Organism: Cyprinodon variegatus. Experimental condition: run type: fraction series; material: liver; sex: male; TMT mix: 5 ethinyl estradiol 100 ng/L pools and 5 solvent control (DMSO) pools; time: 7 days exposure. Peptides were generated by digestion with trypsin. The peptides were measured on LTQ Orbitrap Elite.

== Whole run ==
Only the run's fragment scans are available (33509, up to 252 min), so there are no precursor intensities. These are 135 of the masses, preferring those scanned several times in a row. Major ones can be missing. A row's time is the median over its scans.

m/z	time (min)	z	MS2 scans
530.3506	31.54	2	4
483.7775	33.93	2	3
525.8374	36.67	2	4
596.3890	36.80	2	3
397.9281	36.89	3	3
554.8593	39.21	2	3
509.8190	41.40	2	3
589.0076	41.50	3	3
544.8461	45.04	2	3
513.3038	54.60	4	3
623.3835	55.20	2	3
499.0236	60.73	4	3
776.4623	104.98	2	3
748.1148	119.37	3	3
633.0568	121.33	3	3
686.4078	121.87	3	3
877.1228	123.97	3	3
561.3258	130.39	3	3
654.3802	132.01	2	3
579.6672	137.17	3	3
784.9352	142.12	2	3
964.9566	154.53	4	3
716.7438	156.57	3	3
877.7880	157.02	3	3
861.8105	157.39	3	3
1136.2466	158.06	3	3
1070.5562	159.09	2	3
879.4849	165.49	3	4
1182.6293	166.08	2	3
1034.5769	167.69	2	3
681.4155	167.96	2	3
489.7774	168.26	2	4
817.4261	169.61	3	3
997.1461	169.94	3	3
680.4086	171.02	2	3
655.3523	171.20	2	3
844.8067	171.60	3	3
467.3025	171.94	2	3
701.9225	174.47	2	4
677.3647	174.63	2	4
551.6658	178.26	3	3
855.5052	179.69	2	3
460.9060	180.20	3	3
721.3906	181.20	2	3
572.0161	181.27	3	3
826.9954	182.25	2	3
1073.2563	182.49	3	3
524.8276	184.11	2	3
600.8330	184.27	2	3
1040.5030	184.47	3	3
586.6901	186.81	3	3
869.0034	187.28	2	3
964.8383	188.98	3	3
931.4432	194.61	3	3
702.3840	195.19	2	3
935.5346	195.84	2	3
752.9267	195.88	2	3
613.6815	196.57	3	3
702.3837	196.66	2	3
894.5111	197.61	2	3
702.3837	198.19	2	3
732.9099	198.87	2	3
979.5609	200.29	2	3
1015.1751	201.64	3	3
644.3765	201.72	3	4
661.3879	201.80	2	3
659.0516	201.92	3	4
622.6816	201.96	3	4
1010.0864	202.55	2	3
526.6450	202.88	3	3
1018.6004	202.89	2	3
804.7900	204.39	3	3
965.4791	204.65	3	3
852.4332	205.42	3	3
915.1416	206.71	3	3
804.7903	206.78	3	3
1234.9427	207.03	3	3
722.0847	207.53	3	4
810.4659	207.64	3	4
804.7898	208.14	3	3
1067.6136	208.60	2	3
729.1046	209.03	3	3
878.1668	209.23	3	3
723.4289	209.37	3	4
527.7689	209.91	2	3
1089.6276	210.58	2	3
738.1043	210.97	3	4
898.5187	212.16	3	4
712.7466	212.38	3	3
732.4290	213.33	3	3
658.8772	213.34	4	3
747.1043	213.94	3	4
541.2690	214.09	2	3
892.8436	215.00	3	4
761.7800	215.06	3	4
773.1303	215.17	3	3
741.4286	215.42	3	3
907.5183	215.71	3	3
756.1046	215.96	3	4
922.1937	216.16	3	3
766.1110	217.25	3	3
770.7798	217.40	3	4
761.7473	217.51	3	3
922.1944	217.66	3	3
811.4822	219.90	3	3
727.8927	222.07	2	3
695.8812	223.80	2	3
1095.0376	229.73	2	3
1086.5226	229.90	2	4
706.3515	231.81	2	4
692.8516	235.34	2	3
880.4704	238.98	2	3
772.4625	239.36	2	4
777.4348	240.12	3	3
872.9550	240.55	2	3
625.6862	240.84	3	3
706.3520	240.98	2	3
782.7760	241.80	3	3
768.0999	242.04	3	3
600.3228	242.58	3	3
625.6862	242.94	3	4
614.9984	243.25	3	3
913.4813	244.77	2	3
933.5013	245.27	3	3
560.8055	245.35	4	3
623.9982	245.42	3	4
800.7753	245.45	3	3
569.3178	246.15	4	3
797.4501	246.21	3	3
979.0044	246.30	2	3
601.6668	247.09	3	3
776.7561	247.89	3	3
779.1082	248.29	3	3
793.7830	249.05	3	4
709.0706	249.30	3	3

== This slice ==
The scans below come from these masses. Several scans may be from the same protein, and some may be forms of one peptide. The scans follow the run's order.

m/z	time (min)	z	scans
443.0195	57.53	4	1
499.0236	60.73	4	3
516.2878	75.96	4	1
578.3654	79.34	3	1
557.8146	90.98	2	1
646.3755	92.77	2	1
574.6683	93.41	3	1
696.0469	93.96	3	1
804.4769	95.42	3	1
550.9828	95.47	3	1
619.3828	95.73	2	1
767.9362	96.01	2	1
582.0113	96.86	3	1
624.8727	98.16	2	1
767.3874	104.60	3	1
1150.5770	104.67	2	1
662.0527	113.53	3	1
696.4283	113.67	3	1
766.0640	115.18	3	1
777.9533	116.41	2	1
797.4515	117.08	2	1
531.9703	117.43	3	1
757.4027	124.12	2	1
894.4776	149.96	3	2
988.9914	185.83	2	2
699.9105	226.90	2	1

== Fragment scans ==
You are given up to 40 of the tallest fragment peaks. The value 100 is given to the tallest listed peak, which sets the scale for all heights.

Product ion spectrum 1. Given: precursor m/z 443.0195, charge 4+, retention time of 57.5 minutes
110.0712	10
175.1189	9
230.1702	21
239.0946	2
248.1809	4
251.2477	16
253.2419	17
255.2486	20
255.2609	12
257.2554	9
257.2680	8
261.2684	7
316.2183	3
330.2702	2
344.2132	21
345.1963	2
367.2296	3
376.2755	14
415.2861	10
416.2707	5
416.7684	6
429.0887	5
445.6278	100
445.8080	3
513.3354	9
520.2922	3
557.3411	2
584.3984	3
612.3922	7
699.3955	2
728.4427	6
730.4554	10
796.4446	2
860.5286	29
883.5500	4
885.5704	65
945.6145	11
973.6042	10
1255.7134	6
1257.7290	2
Interpreted peaks: y1 (376.2755); y2 (513.3354); y4 (699.3955); y5 (796.4446); b1 (345.1963); b4 (860.5286); b5 (973.6042); a5 (945.6145); imm H (110.0712); tag ion (230.1702)
Top hit: (+229.16)-DASK(+229.16)LPADHK(+229.16) (0.99)
Protein: Biliverdin reductase B (A0A3Q2E5V0)

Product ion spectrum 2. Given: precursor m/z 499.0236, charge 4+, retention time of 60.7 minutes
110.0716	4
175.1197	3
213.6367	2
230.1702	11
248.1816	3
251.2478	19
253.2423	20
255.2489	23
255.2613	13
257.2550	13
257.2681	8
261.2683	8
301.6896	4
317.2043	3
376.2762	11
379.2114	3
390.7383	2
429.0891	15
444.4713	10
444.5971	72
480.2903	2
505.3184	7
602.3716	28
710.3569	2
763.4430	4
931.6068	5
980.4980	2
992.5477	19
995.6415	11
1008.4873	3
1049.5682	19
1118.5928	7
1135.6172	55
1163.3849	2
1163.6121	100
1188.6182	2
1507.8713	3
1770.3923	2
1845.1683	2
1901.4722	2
Interpreted peaks: y1 (376.2762); y2 (505.3184); y3 (602.3716); y3^2 (301.6896); b1 (317.2043); b5^2 (390.7383); b7 (992.5477); b8 (1049.5682); b9 (1163.6121); b5-NH3 (763.4430); a9 (1135.6172); imm H (110.0716); tag ion (230.1702)
Top hit: (+229.16)-SHLGRPDGNPMPEK(+229.16) (0.99)
Protein: Phosphoglycerate kinase (A0A3Q2CFU7)

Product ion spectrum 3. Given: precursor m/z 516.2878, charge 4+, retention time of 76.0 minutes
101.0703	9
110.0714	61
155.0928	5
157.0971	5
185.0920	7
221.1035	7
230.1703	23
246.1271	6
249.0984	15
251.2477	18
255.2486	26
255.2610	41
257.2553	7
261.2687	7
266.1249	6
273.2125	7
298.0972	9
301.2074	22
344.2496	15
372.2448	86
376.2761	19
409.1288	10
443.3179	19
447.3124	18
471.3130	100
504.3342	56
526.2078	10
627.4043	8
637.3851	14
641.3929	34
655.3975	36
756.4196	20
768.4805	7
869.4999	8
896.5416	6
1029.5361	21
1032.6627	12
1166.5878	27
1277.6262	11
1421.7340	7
Interpreted peaks: y1 (376.2761); y2 (447.3124); y3 (504.3342); y4 (641.3929); y5 (756.4196); y6 (869.4999); y7 (1029.5361); y8 (1166.5878); b1 (301.2074); b2 (372.2448); b3 (471.3130); b5 (655.3975); b6 (768.4805); b7 (896.5416); b11 (1421.7340); y9-NH3 (1277.6262); b5-H2O (637.3851); a1 (273.2125); a2 (344.2496); a3 (443.3179); a5 (627.4043); int. PS-CO (157.0971); int. PS (185.0920); int. QH (266.1249); int. HC(+57.02) (298.0972); int. HC(+57.02)LD (526.2078); imm Q (101.0703); imm H (110.0714); tag ion (230.1703)
Top hit: (+229.16)-AAVPSIQHC(+57.02)LDHGAK(+229.16) (0.99)
Protein: Phosphoglycerate kinase (A0A3Q2CFU7)

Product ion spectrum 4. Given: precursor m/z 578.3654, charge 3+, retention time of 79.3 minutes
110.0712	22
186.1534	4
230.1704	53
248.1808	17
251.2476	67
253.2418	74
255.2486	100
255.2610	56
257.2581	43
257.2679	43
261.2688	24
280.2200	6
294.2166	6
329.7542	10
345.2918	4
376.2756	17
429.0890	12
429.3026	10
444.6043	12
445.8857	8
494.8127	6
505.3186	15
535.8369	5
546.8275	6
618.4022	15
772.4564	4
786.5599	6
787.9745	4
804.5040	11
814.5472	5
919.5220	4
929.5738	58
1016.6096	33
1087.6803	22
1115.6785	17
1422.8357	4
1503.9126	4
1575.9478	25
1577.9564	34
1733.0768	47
Interpreted peaks: y1 (376.2756); y2 (505.3186); y3 (618.4022); y5 (804.5040); y6 (919.5220); b1^2 (294.2166); b3 (814.5472); b4 (929.5738); b5 (1016.6096); b6 (1115.6785); a3 (786.5599); a6 (1087.6803); p (1733.0768); tag ion (230.1704)
Top hit: (+229.16)-K(+229.16)VQDSVLEK(+229.16) (0.99)
Protein: Golgi phosphoprotein 3b (A0A3Q2G7Y7)

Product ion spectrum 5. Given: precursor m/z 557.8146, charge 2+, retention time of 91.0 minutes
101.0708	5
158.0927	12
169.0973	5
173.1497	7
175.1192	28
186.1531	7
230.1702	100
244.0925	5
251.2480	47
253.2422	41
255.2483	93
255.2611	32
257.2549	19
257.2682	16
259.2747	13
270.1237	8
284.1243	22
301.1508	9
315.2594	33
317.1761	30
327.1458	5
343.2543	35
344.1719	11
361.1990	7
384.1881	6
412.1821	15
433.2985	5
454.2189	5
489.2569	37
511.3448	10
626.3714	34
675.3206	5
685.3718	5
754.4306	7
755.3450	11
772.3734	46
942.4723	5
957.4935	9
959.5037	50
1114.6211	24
Interpreted peaks: y1 (175.1192); y2 (361.1990); y3 (489.2569); y5 (675.3206); y6 (772.3734); b1 (343.2543); b3 (511.3448); b4 (626.3714); b5 (754.4306); y1-NH3 (158.0927); y2-NH3 (344.1719); y6-NH3 (755.3450); a1 (315.2594); p (1114.6211); int. PAD (284.1243); int. PADQ (412.1821); imm Q (101.0708); tag ion (230.1702)
Top hit: (+229.16)-LPADQWR (0.99)
Protein: Ig-like domain-containing protein (A0A3Q2CWU6)

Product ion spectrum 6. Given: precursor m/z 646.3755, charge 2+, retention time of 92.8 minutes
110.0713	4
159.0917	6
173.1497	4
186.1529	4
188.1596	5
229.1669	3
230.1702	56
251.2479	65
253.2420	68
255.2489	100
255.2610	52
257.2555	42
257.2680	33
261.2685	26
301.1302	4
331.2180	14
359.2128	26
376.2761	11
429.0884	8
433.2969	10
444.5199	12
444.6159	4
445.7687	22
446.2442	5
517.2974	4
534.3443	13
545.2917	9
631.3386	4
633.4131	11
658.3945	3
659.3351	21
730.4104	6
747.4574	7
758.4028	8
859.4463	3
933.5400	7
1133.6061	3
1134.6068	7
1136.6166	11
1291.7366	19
Interpreted peaks: y1 (376.2761); y2 (433.2969); y3 (534.3443); y4 (633.4131); y5 (747.4574); y6 (933.5400); b1 (359.2128); b2 (545.2917); b3 (659.3351); b4 (758.4028); b5 (859.4463); a1 (331.2180); a2 (517.2974); a3 (631.3386); a4 (730.4104); p (1291.7366); imm W (159.0917); tag ion (230.1702)
Top hit: (+229.16)-EWNVTGK(+229.16) (0.99)
Protein: Spermatogenesis associated serine rich 2 (A0A3Q2CS62)

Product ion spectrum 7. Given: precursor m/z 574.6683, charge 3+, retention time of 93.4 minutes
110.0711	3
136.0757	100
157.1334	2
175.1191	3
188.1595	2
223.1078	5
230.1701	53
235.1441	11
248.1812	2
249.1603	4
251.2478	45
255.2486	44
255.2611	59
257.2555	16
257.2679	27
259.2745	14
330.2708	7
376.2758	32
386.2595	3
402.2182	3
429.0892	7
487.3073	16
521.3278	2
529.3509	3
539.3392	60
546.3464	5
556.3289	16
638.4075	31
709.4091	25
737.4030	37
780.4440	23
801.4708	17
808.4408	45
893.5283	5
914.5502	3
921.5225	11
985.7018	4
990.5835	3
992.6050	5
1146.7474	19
Interpreted peaks: y1 (376.2758); y2 (539.3392); y3 (638.4075); y4 (801.4708); y5 (914.5502); b2 (487.3073); b4 (737.4030); b5 (808.4408); b6 (921.5225); y2-H2O (521.3278); b3-H2O (556.3289); a1 (330.2708); a3 (546.3464); a4 (709.4091); a5 (780.4440); a6 (893.5283); imm Y (136.0757); tag ion (230.1701)
Top hit: K(+229.16)ESYAIYVYK(+229.16) (0.95)
Protein: Histone H2B (A0A3Q2CE71)

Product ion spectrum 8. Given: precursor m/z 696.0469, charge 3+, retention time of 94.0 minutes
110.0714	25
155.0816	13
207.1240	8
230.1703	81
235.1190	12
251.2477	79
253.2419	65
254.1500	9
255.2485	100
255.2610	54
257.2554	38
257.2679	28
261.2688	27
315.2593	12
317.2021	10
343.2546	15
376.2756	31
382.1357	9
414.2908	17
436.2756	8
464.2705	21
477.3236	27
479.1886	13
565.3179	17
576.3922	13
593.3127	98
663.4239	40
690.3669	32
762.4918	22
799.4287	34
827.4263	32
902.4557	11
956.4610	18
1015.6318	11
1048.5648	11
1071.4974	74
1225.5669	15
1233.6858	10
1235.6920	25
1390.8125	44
Interpreted peaks: y1 (376.2756); y2 (477.3236); y3 (576.3922); y4 (663.4239); y5 (762.4918); y8 (1015.6318); b1 (317.2021); b2 (464.2705); b3 (593.3127); b4 (690.3669); b5 (827.4263); b6 (956.4610); b7 (1071.4974); b9 (1225.5669); a2 (436.2756); a3 (565.3179); a5 (799.4287); int. PG (155.0816); int. PH-CO (207.1240); int. PH (235.1190); int. PGV (254.1500); int. HED (382.1357); int. PHED (479.1886); imm H (110.0714); tag ion (230.1703)
Top hit: (+229.16)-SFEPHEDPGVVSVTK(+229.16) (0.99)
Protein: Transaldolase (A0A3Q2DC91)

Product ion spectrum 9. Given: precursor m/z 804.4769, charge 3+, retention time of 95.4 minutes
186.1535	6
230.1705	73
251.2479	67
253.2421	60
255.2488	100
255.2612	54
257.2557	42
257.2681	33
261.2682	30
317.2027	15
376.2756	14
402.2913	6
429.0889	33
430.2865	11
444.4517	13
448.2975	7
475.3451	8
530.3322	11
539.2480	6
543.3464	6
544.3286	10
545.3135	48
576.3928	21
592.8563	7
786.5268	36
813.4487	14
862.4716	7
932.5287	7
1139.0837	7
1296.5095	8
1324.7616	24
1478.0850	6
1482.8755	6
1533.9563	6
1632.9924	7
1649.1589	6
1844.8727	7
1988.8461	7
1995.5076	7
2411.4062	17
Interpreted peaks: y1 (376.2756); y2 (475.3451); y3 (576.3928); y5 (786.5268); y11 (1324.7616); b1 (317.2027); b2 (430.2865); b3 (545.3135); b6^2 (544.3286); b7^2 (592.8563); b12^2 (813.4487); a2 (402.2913); p (2411.4062); int. PPGASE (539.2480); int. GQK(+229.16) (543.3464); tag ion (230.1705)
Top hit: (+229.16)-SLN(+0.98)GQK(+229.16)PPGASEPITVK(+229.16) (0.99)
Protein: ELAV-like protein (A0A3Q2D760)

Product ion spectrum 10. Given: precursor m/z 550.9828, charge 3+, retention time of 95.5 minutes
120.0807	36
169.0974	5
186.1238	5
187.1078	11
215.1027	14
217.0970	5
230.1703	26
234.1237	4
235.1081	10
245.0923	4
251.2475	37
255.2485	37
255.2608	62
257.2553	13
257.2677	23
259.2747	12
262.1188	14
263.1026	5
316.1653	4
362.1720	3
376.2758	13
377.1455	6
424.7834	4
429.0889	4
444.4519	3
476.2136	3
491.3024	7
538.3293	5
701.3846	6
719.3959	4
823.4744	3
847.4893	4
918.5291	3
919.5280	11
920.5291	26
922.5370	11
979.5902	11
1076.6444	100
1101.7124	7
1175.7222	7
Interpreted peaks: y1 (376.2758); y2 (491.3024); y3^2 (424.7834); y5 (1076.6444); y6 (1175.7222); b2 (215.1027); b3 (362.1720); b4 (476.2136); a2 (187.1078); int. DFN (377.1455); int. PMK(+229.16)D (701.3846); imm F (120.0807); tag ion (230.1703)
Top hit: VDFNVPMK(+229.16)DK(+229.16) (0.99)
Protein: Phosphoglycerate kinase (A0A3Q2CFU7)

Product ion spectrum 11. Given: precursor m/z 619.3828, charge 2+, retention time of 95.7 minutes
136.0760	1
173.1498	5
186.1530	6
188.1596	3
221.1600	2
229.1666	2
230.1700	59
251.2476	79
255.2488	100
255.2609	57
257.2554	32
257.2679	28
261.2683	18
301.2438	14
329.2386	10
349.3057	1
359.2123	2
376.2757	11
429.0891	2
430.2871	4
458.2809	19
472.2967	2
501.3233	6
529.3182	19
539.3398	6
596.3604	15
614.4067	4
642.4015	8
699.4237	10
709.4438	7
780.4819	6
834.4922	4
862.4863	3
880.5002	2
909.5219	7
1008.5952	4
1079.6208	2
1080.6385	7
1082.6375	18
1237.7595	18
Interpreted peaks: y1 (376.2757); y2 (539.3398); y3 (596.3604); y4 (709.4438); y5 (780.4819); y6 (909.5219); b1 (329.2386); b2 (458.2809); b3 (529.3182); b4 (642.4015); b5 (699.4237); b6 (862.4863); a1 (301.2438); a2 (430.2871); a3 (501.3233); a4 (614.4067); a6 (834.4922); p (1237.7595); imm Y (136.0760); tag ion (230.1700)
Top hit: (+229.16)-VEALGYK(+229.16) (0.99)
Protein: (S)-2-hydroxy-acid oxidase (A0A3Q2FQI3)

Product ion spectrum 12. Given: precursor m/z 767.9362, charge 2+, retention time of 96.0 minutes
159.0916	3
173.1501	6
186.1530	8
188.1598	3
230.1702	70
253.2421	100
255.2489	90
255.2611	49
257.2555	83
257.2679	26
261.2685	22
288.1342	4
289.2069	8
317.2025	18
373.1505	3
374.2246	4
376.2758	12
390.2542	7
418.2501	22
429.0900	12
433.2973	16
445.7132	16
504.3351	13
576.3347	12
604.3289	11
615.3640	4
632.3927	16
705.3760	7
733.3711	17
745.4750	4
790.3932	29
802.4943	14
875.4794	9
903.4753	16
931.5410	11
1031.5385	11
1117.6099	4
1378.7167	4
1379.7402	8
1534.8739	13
Interpreted peaks: y1 (376.2758); y2 (433.2973); y3 (504.3351); y4 (632.3927); y5 (745.4750); y6 (802.4943); y7 (931.5410); y8 (1117.6099); b1 (317.2025); b2 (418.2501); b3 (604.3289); b4 (733.3711); b5 (790.3932); b6 (903.4753); b7 (1031.5385); y4-NH3 (615.3640); a1 (289.2069); a2 (390.2542); a3 (576.3347); a4 (705.3760); a6 (875.4794); int. WEG (373.1505); imm W (159.0916); tag ion (230.1702)
Top hit: (+229.16)-STWEGIQAGK(+229.16) (0.99)
Protein: Transaldolase (A0A3Q2DC91)

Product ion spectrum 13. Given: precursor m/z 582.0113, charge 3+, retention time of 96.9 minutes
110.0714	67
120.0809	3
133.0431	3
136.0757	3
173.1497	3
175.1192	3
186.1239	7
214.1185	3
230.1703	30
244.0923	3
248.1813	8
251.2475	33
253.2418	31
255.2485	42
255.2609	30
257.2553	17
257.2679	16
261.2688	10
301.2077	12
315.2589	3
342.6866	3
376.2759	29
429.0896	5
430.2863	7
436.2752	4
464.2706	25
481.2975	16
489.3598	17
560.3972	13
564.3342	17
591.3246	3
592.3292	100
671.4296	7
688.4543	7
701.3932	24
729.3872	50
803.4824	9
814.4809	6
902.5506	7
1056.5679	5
Interpreted peaks: y1 (376.2759); y2 (489.3598); y3 (560.3972); y4 (688.4543); y5 (803.4824); y6 (902.5506); b1 (301.2077); b2 (464.2706); b3 (592.3292); b4 (729.3872); b7 (1056.5679); y4-NH3 (671.4296); a2 (436.2752); a3 (564.3342); a4 (701.3932); int. DQ (244.0923); imm H (110.0714); imm Y (136.0757); tag ion (230.1703)
Top hit: (+229.16)-AYQHLVDQAIK(+229.16) (0.99)
Protein: Transaldolase (A0A3Q2DC91)

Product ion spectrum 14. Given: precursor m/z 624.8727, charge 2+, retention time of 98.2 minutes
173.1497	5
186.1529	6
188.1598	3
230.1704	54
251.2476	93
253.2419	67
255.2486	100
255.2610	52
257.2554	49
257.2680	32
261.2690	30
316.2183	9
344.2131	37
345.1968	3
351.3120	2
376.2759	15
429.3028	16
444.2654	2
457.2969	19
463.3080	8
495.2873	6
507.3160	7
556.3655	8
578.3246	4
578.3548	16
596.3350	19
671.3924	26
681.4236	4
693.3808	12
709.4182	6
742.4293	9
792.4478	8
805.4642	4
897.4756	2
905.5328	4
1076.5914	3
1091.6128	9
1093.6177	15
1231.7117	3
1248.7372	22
Interpreted peaks: y1 (376.2759); y2 (507.3160); y3 (578.3548); y4 (693.3808); y5 (792.4478); y6 (905.5328); b1 (344.2131); b2 (457.2969); b3 (556.3655); b4 (671.3924); b5 (742.4293); y6-H2O^2 (444.2654); a1 (316.2183); a2 (429.3028); p (1248.7372); tag ion (230.1704)
Top hit: (+229.16)-NIVDAMK(+229.16) (0.99)
Protein: Biliverdin reductase B (A0A3Q2E5V0)
Probably co-isolated: (+229.16)-HGATIMGAVGDAVSK(+229.16) (3+, m/z 624.69): y2 (463.3080); b3 (495.2873); b4 (596.3350); b5 (709.4182); y6 (805.4642); b7 (897.4756)

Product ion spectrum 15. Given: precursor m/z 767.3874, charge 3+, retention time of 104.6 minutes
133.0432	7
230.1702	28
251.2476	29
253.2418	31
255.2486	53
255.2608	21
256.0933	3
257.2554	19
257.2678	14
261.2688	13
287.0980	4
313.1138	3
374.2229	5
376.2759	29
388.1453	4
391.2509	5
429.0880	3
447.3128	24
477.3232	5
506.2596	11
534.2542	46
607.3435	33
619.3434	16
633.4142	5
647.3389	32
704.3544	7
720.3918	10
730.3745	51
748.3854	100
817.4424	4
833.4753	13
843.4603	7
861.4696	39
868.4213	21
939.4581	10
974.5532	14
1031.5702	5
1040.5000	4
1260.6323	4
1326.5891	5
Interpreted peaks: y1 (376.2759); y2 (447.3128); y3 (607.3435); y5 (868.4213); y6 (939.4581); y7 (1040.5000); y11 (1326.5891); b2 (374.2229); b3 (534.2542); b4 (647.3389); b5 (748.3854); b6 (861.4696); b7 (974.5532); b8 (1031.5702); b5-H2O (730.3745); b6-H2O (843.4603); a3 (506.2596); a4 (619.3434); a5 (720.3918); a6 (833.4753); int. GGGD (287.0980); imm C(cam) (133.0432); tag ion (230.1702)
Top hit: (+229.16)-SGC(+57.02)ITIIGGGDTATC(+57.02)C(+57.02)AK(+229.16) (0.99)
Protein: Phosphoglycerate kinase (A0A3Q2CFU7)

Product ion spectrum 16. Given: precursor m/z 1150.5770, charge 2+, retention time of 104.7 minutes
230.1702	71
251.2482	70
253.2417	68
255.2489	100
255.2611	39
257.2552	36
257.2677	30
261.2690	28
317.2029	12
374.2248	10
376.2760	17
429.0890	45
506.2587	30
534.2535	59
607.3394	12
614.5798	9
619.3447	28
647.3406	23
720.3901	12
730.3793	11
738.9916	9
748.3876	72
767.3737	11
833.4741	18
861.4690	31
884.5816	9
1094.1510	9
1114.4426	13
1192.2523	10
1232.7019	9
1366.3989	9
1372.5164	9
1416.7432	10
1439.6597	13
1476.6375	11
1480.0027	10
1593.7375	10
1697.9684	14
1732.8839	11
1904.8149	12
Same neutral mass as scan 15, in a different charge state and at about the same time. Recurring here: that scan's b2, b3, b4, b5, b6, y1 and y3.
Interpreted peaks: y1 (376.2760); y3 (607.3394); y4 (767.3737); b1 (317.2029); b2 (374.2248); b3 (534.2535); b4 (647.3406); b5 (748.3876); b6 (861.4690); b5-H2O (730.3793); a3 (506.2587); a4 (619.3447); a5 (720.3901); a6 (833.4741); tag ion (230.1702)
Top hit: (+229.16)-SGC(+57.02)ITIIGGGDTATC(+57.02)C(+57.02)AK(+229.16) (0.99)
Protein: Phosphoglycerate kinase (A0A3Q2CFU7)

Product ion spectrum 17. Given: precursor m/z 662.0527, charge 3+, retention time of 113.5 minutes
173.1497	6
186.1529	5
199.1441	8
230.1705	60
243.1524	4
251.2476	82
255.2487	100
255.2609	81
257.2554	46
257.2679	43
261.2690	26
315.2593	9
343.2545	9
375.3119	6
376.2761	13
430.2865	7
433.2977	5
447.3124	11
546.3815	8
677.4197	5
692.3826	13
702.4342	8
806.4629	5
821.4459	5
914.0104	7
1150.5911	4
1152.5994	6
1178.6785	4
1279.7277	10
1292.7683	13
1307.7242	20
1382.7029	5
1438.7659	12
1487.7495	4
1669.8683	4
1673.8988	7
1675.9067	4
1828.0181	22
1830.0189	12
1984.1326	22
Interpreted peaks: y1 (376.2761); y2 (447.3124); y3 (546.3815); y4 (677.4197); y5 (806.4629); y7 (1292.7683); y10^2 (821.4459); b1 (343.2545); b2 (430.2865); b4 (692.3826); b6 (1178.6785); b7 (1307.7242); b8 (1438.7659); a1 (315.2593); a7 (1279.7277); p (1984.1326); tag ion (230.1705)
Top hit: (+229.16)-LSFDK(+229.16)EEMVAK(+229.16) (0.99)
Protein: Transaldolase (A0A3Q2DC91)

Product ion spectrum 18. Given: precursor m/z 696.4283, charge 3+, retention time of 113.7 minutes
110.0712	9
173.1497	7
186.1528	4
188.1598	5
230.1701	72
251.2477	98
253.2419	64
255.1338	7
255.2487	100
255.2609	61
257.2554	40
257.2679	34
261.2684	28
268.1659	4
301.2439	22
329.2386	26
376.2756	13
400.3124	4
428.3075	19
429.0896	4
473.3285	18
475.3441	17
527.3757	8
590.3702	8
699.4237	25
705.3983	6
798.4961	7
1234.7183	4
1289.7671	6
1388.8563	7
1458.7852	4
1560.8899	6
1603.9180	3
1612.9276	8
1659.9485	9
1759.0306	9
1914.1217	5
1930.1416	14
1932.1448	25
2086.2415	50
Interpreted peaks: y1 (376.2756); y2 (475.3441); y3 (590.3702); y4 (705.3983); y8 (1388.8563); y10 (1560.8899); y12 (1759.0306); b1 (329.2386); b2 (428.3075); b3 (527.3757); b5 (699.4237); b6 (798.4961); b11 (1612.9276); a1 (301.2439); a2 (400.3124); tag ion (230.1701)
Top hit: (+229.16)-VVVGDVLNK(+229.16)DDVK(+229.16) (0.99)
Protein: Biliverdin reductase B (A0A3Q2E5V0)

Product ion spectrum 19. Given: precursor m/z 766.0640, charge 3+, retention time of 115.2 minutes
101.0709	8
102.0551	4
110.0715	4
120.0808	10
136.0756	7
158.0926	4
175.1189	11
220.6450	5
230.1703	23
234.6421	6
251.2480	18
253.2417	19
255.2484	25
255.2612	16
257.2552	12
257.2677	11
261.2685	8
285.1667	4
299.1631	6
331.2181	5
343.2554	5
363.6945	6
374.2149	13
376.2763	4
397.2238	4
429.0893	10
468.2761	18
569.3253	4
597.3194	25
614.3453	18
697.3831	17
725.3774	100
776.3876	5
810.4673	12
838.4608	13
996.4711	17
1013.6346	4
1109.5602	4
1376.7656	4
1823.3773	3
Interpreted peaks: y1 (175.1189); y3 (374.2149); y7 (776.3876); y9 (996.4711); y10 (1109.5602); b1 (331.2181); b2 (468.2761); b2^2 (234.6421); b3 (597.3194); b3^2 (299.1631); b4 (725.3774); b5 (838.4608); y1-NH3 (158.0926); a3 (569.3253); a4 (697.3831); a5 (810.4673); imm Q (101.0709); imm E (102.0551); imm H (110.0715); imm F (120.0808); imm Y (136.0756); tag ion (230.1703)
Top hit: (+229.16)-THEQLFTTLGYSSLDQAR (0.99)
Protein: Serpin domain-containing protein (A0A3Q2DLZ7)

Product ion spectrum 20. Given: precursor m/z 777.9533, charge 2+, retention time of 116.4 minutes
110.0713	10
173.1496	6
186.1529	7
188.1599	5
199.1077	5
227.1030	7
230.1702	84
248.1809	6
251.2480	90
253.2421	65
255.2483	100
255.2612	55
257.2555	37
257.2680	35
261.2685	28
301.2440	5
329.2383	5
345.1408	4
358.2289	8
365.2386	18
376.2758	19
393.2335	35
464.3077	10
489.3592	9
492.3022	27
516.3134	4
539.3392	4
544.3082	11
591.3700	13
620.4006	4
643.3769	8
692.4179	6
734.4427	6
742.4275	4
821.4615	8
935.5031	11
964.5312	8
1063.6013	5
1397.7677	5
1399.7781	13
Interpreted peaks: y1 (376.2758); y2 (489.3592); y3 (620.4006); y4 (734.4427); y6 (964.5312); y7 (1063.6013); b1 (393.2335); b2 (492.3022); b3 (591.3700); b4 (692.4179); b5 (821.4615); b6 (935.5031); a1 (365.2386); a2 (464.3077); int. TEN (345.1408); tag ion (230.1702)
Top hit: (+229.16)-YVVTENMLK(+229.16) (0.99)
Protein: Biliverdin reductase B (A0A3Q2E5V0)

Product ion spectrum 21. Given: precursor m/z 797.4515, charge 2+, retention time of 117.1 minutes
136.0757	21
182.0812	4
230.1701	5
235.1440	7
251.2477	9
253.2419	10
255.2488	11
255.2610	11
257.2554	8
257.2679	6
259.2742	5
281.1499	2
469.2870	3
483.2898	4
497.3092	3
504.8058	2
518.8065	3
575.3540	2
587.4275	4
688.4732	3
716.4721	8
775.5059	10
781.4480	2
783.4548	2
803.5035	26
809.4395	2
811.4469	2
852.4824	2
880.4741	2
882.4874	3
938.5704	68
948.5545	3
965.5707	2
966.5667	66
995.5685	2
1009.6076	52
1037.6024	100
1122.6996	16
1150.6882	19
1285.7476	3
Interpreted peaks: y1 (182.0812); y2 (281.1499); b1 (587.4275); b2 (716.4721); b3 (803.5035); b4 (966.5667); b5 (1037.6024); b6 (1150.6882); b4-H2O (948.5545); a2 (688.4732); a3 (775.5059); a4 (938.5704); a5 (1009.6076); a6 (1122.6996); imm Y (136.0757); tag ion (230.1701)
Top hit: (+229.16)-K(+229.16)ESYAIYVY (0.99)
Protein: Histone H2B (A0A3Q2CE71)

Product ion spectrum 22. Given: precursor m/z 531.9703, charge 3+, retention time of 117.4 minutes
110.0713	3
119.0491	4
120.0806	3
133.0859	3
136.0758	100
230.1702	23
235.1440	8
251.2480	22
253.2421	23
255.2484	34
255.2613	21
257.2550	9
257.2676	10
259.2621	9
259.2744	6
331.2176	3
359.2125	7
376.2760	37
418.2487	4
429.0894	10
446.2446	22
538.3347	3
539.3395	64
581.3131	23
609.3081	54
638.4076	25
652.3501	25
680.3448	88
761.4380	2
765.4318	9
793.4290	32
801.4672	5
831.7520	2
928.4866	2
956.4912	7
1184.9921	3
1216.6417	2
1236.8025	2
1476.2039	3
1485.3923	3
Against scan 7, this peptide measures about 128.09 Da lighter. Shared peaks include that scan's y1, y2, y3 and y4. Moved by the same mass: scan 7's b2 to 359.2125 (b1 here), b4 to 609.3081 (b3 here), b5 to 680.3448 (b4 here), b6 to 793.4290 (b5 here).
Interpreted peaks: y1 (376.2760); y2 (539.3395); y3 (638.4076); y4 (801.4672); b1 (359.2125); b2 (446.2446); b3 (609.3081); b4 (680.3448); b5 (793.4290); b6 (956.4912); a1 (331.2176); a2 (418.2487); a3 (581.3131); a4 (652.3501); a5 (765.4318); imm Y (136.0758); tag ion (230.1702)
Top hit: (+229.16)-ESYAIYVYK(+229.16) (0.99)
Protein: Histone H2B (A0A3Q2CE71)

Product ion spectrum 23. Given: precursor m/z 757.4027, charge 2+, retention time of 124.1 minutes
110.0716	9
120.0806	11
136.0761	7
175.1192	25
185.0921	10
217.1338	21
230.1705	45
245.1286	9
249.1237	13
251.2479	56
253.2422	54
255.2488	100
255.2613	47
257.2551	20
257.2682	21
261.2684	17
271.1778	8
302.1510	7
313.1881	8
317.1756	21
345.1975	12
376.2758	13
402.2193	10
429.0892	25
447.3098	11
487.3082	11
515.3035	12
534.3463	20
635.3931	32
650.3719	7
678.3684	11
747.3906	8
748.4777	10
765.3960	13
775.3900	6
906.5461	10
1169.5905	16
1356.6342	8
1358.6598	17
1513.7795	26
Interpreted peaks: y1 (175.1192); y10 (1169.5905); b1 (345.1975); b2 (402.2193); b3 (515.3035); b4 (678.3684); b5 (765.3960); y2-NH3 (271.1778); b5-H2O (747.3906); a3 (487.3082); a4 (650.3719); p (1513.7795); imm Y (136.0761); tag ion (230.1705)
Top hit: (+229.16)-DGLYSWSSTLR (0.80); or something unlisted (0.20)
Protein: Ig-like domain-containing protein (A0A3Q2CWU6), if the peptide is right

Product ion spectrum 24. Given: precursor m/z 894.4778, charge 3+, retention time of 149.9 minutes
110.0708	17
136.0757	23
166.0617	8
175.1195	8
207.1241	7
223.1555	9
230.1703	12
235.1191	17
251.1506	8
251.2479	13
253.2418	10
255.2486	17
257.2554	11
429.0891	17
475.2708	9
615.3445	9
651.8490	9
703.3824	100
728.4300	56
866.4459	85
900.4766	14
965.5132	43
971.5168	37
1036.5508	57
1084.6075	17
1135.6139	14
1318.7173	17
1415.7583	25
Interpreted peaks: y1 (175.1195); y5 (615.3445); y6 (728.4300); y8 (900.4766); y9 (971.5168); y10 (1084.6075); y12 (1318.7173); y13 (1415.7583); b3 (475.2708); b5 (703.3824); b6 (866.4459); b7 (965.5132); b8 (1036.5508); b9 (1135.6139); int. PH-CO (207.1241); int. HI-CO (223.1555); int. PH (235.1191); int. HI (251.1506); imm H (110.0708); imm Y (136.0757); tag ion (230.1703)
Top hit: (+229.16)-TSGLDYVAVMPPHIAGDLPLTER (0.99)
Protein: Biliverdin reductase B (A0A3Q2E5V0)

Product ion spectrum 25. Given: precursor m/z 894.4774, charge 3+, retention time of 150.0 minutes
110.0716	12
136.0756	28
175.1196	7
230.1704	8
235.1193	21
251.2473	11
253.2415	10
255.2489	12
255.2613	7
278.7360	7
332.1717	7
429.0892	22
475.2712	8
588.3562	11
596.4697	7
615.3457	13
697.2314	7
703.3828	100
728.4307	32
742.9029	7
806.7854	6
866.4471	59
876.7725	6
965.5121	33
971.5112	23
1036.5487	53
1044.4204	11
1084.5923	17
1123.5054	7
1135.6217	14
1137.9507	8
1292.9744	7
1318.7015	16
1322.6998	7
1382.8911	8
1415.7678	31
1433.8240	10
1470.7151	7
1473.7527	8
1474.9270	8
The same precursor as scan 24 and at about the same time. Shared peaks include scan 24's b9, y1, y5, y6, y9, y10, y12 and y13.
Interpreted peaks: y1 (175.1196); y5 (615.3457); y6 (728.4307); y9 (971.5112); y10 (1084.5923); y12 (1318.7015); y13 (1415.7678); b3 (475.2712); b4 (588.3562); b5 (703.3828); b6 (866.4471); b7 (965.5121); b8 (1036.5487); b9 (1135.6217); int. PH (235.1193); int. PPH (332.1717); imm H (110.0716); imm Y (136.0756); tag ion (230.1704)
Top hit: (+229.16)-TSGLDYVAVMPPHIAGDLPLTER (0.99)
Protein: Biliverdin reductase B (A0A3Q2E5V0)

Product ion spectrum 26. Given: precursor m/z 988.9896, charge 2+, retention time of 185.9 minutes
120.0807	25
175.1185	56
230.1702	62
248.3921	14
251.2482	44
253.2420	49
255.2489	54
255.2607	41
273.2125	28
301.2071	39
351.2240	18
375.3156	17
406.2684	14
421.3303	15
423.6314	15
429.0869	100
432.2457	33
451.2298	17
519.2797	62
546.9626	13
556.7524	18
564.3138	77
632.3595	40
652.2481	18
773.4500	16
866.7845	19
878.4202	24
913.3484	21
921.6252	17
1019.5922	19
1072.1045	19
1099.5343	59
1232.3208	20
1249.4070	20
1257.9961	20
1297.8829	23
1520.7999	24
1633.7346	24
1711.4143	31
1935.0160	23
Interpreted peaks: y1 (175.1185); y3 (451.2298); y4 (564.3138); y9 (1099.5343); b1 (301.2071); b2 (432.2457); b3 (519.2797); b4 (632.3595); b6 (878.4202); a1 (273.2125); imm F (120.0807); tag ion (230.1702)
Top hit: (+229.16)-AMSIMN(+0.98)SFVSDIFER (0.90)
Protein: Histone H2B (A0A3Q2CE71)

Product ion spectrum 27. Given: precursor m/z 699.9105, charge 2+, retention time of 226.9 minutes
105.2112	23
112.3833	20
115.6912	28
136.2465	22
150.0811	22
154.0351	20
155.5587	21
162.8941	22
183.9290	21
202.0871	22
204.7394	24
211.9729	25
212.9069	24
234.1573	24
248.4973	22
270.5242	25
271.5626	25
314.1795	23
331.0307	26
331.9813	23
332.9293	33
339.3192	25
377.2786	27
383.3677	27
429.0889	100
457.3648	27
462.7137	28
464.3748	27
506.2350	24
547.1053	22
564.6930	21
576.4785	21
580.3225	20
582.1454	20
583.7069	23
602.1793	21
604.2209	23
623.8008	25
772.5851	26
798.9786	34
Interpreted peaks: nothing assigned
Top hit: unidentified

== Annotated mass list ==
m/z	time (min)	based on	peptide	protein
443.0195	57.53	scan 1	(+229.16)-DASK(+229.16)LPADHK(+229.16)	Biliverdin reductase B (A0A3Q2E5V0)
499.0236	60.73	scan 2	(+229.16)-SHLGRPDGNPMPEK(+229.16)	Phosphoglycerate kinase (A0A3Q2CFU7)
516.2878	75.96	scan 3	(+229.16)-AAVPSIQHC(+57.02)LDHGAK(+229.16)	Phosphoglycerate kinase (A0A3Q2CFU7)
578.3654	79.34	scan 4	(+229.16)-K(+229.16)VQDSVLEK(+229.16)	Golgi phosphoprotein 3b (A0A3Q2G7Y7)
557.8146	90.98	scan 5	(+229.16)-LPADQWR	Ig-like domain-containing protein (A0A3Q2CWU6)
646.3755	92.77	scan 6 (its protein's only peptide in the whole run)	(+229.16)-EWNVTGK(+229.16)	Spermatogenesis associated serine rich 2 (A0A3Q2CS62) (rests on one peptide)
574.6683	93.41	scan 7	K(+229.16)ESYAIYVYK(+229.16)	Histone H2B (A0A3Q2CE71)
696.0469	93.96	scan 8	(+229.16)-SFEPHEDPGVVSVTK(+229.16)	Transaldolase (A0A3Q2DC91)
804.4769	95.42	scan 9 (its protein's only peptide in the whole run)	(+229.16)-SLN(+0.98)GQK(+229.16)PPGASEPITVK(+229.16)	ELAV-like protein (A0A3Q2D760) (rests on one peptide)
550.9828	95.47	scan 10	VDFNVPMK(+229.16)DK(+229.16)	Phosphoglycerate kinase (A0A3Q2CFU7)
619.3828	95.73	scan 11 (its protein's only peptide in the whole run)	(+229.16)-VEALGYK(+229.16)	(S)-2-hydroxy-acid oxidase (A0A3Q2FQI3) (rests on one peptide)
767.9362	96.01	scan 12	(+229.16)-STWEGIQAGK(+229.16)	Transaldolase (A0A3Q2DC91)
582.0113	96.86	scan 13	(+229.16)-AYQHLVDQAIK(+229.16)	Transaldolase (A0A3Q2DC91)
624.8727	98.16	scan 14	(+229.16)-NIVDAMK(+229.16)	Biliverdin reductase B (A0A3Q2E5V0)
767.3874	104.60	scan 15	(+229.16)-SGC(+57.02)ITIIGGGDTATC(+57.02)C(+57.02)AK(+229.16)	Phosphoglycerate kinase (A0A3Q2CFU7)
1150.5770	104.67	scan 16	(+229.16)-SGC(+57.02)ITIIGGGDTATC(+57.02)C(+57.02)AK(+229.16)	Phosphoglycerate kinase (A0A3Q2CFU7)
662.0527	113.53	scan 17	(+229.16)-LSFDK(+229.16)EEMVAK(+229.16)	Transaldolase (A0A3Q2DC91)
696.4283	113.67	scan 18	(+229.16)-VVVGDVLNK(+229.16)DDVK(+229.16)	Biliverdin reductase B (A0A3Q2E5V0)
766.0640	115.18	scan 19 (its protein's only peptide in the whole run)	(+229.16)-THEQLFTTLGYSSLDQAR	Serpin domain-containing protein (A0A3Q2DLZ7) (rests on one peptide)
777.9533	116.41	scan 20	(+229.16)-YVVTENMLK(+229.16)	Biliverdin reductase B (A0A3Q2E5V0)
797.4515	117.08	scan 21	(+229.16)-K(+229.16)ESYAIYVY	Histone H2B (A0A3Q2CE71)
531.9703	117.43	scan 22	(+229.16)-ESYAIYVYK(+229.16)	Histone H2B (A0A3Q2CE71)
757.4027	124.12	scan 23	(+229.16)-DGLYSWSSTLR (uncertain)	Ig-like domain-containing protein (A0A3Q2CWU6), if the peptide is right
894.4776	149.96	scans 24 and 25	(+229.16)-TSGLDYVAVMPPHIAGDLPLTER	Biliverdin reductase B (A0A3Q2E5V0)
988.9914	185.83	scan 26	(+229.16)-AMSIMN(+0.98)SFVSDIFER	Histone H2B (A0A3Q2CE71)
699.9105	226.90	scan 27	unlabelled	-

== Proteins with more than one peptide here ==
- Scans 1, 14, 18, 20, 24 and 25: 5 peptides of Biliverdin reductase B (A0A3Q2E5V0). These scans cover residues 38-47, 51-63, 94-100 and 142-173 of its 207 residues.
- Scans 2, 3, 10, 15 and 16: 4 peptides of Phosphoglycerate kinase (A0A3Q2CFU7). These scans cover residues 23-32, 42-56, 62-75 and 365-382 of its 417 residues.
- Scans 7, 21, 22 and 26: 4 peptides of Histone H2B (A0A3Q2CE71). These scans cover residues 48-57 and 72-86 of its 139 residues.
- Scans 8, 12, 13 and 17: 4 peptides of Transaldolase (A0A3Q2DC91). These scans cover residues 58-68, 112-122, 146-155 and 206-220 of its 375 residues.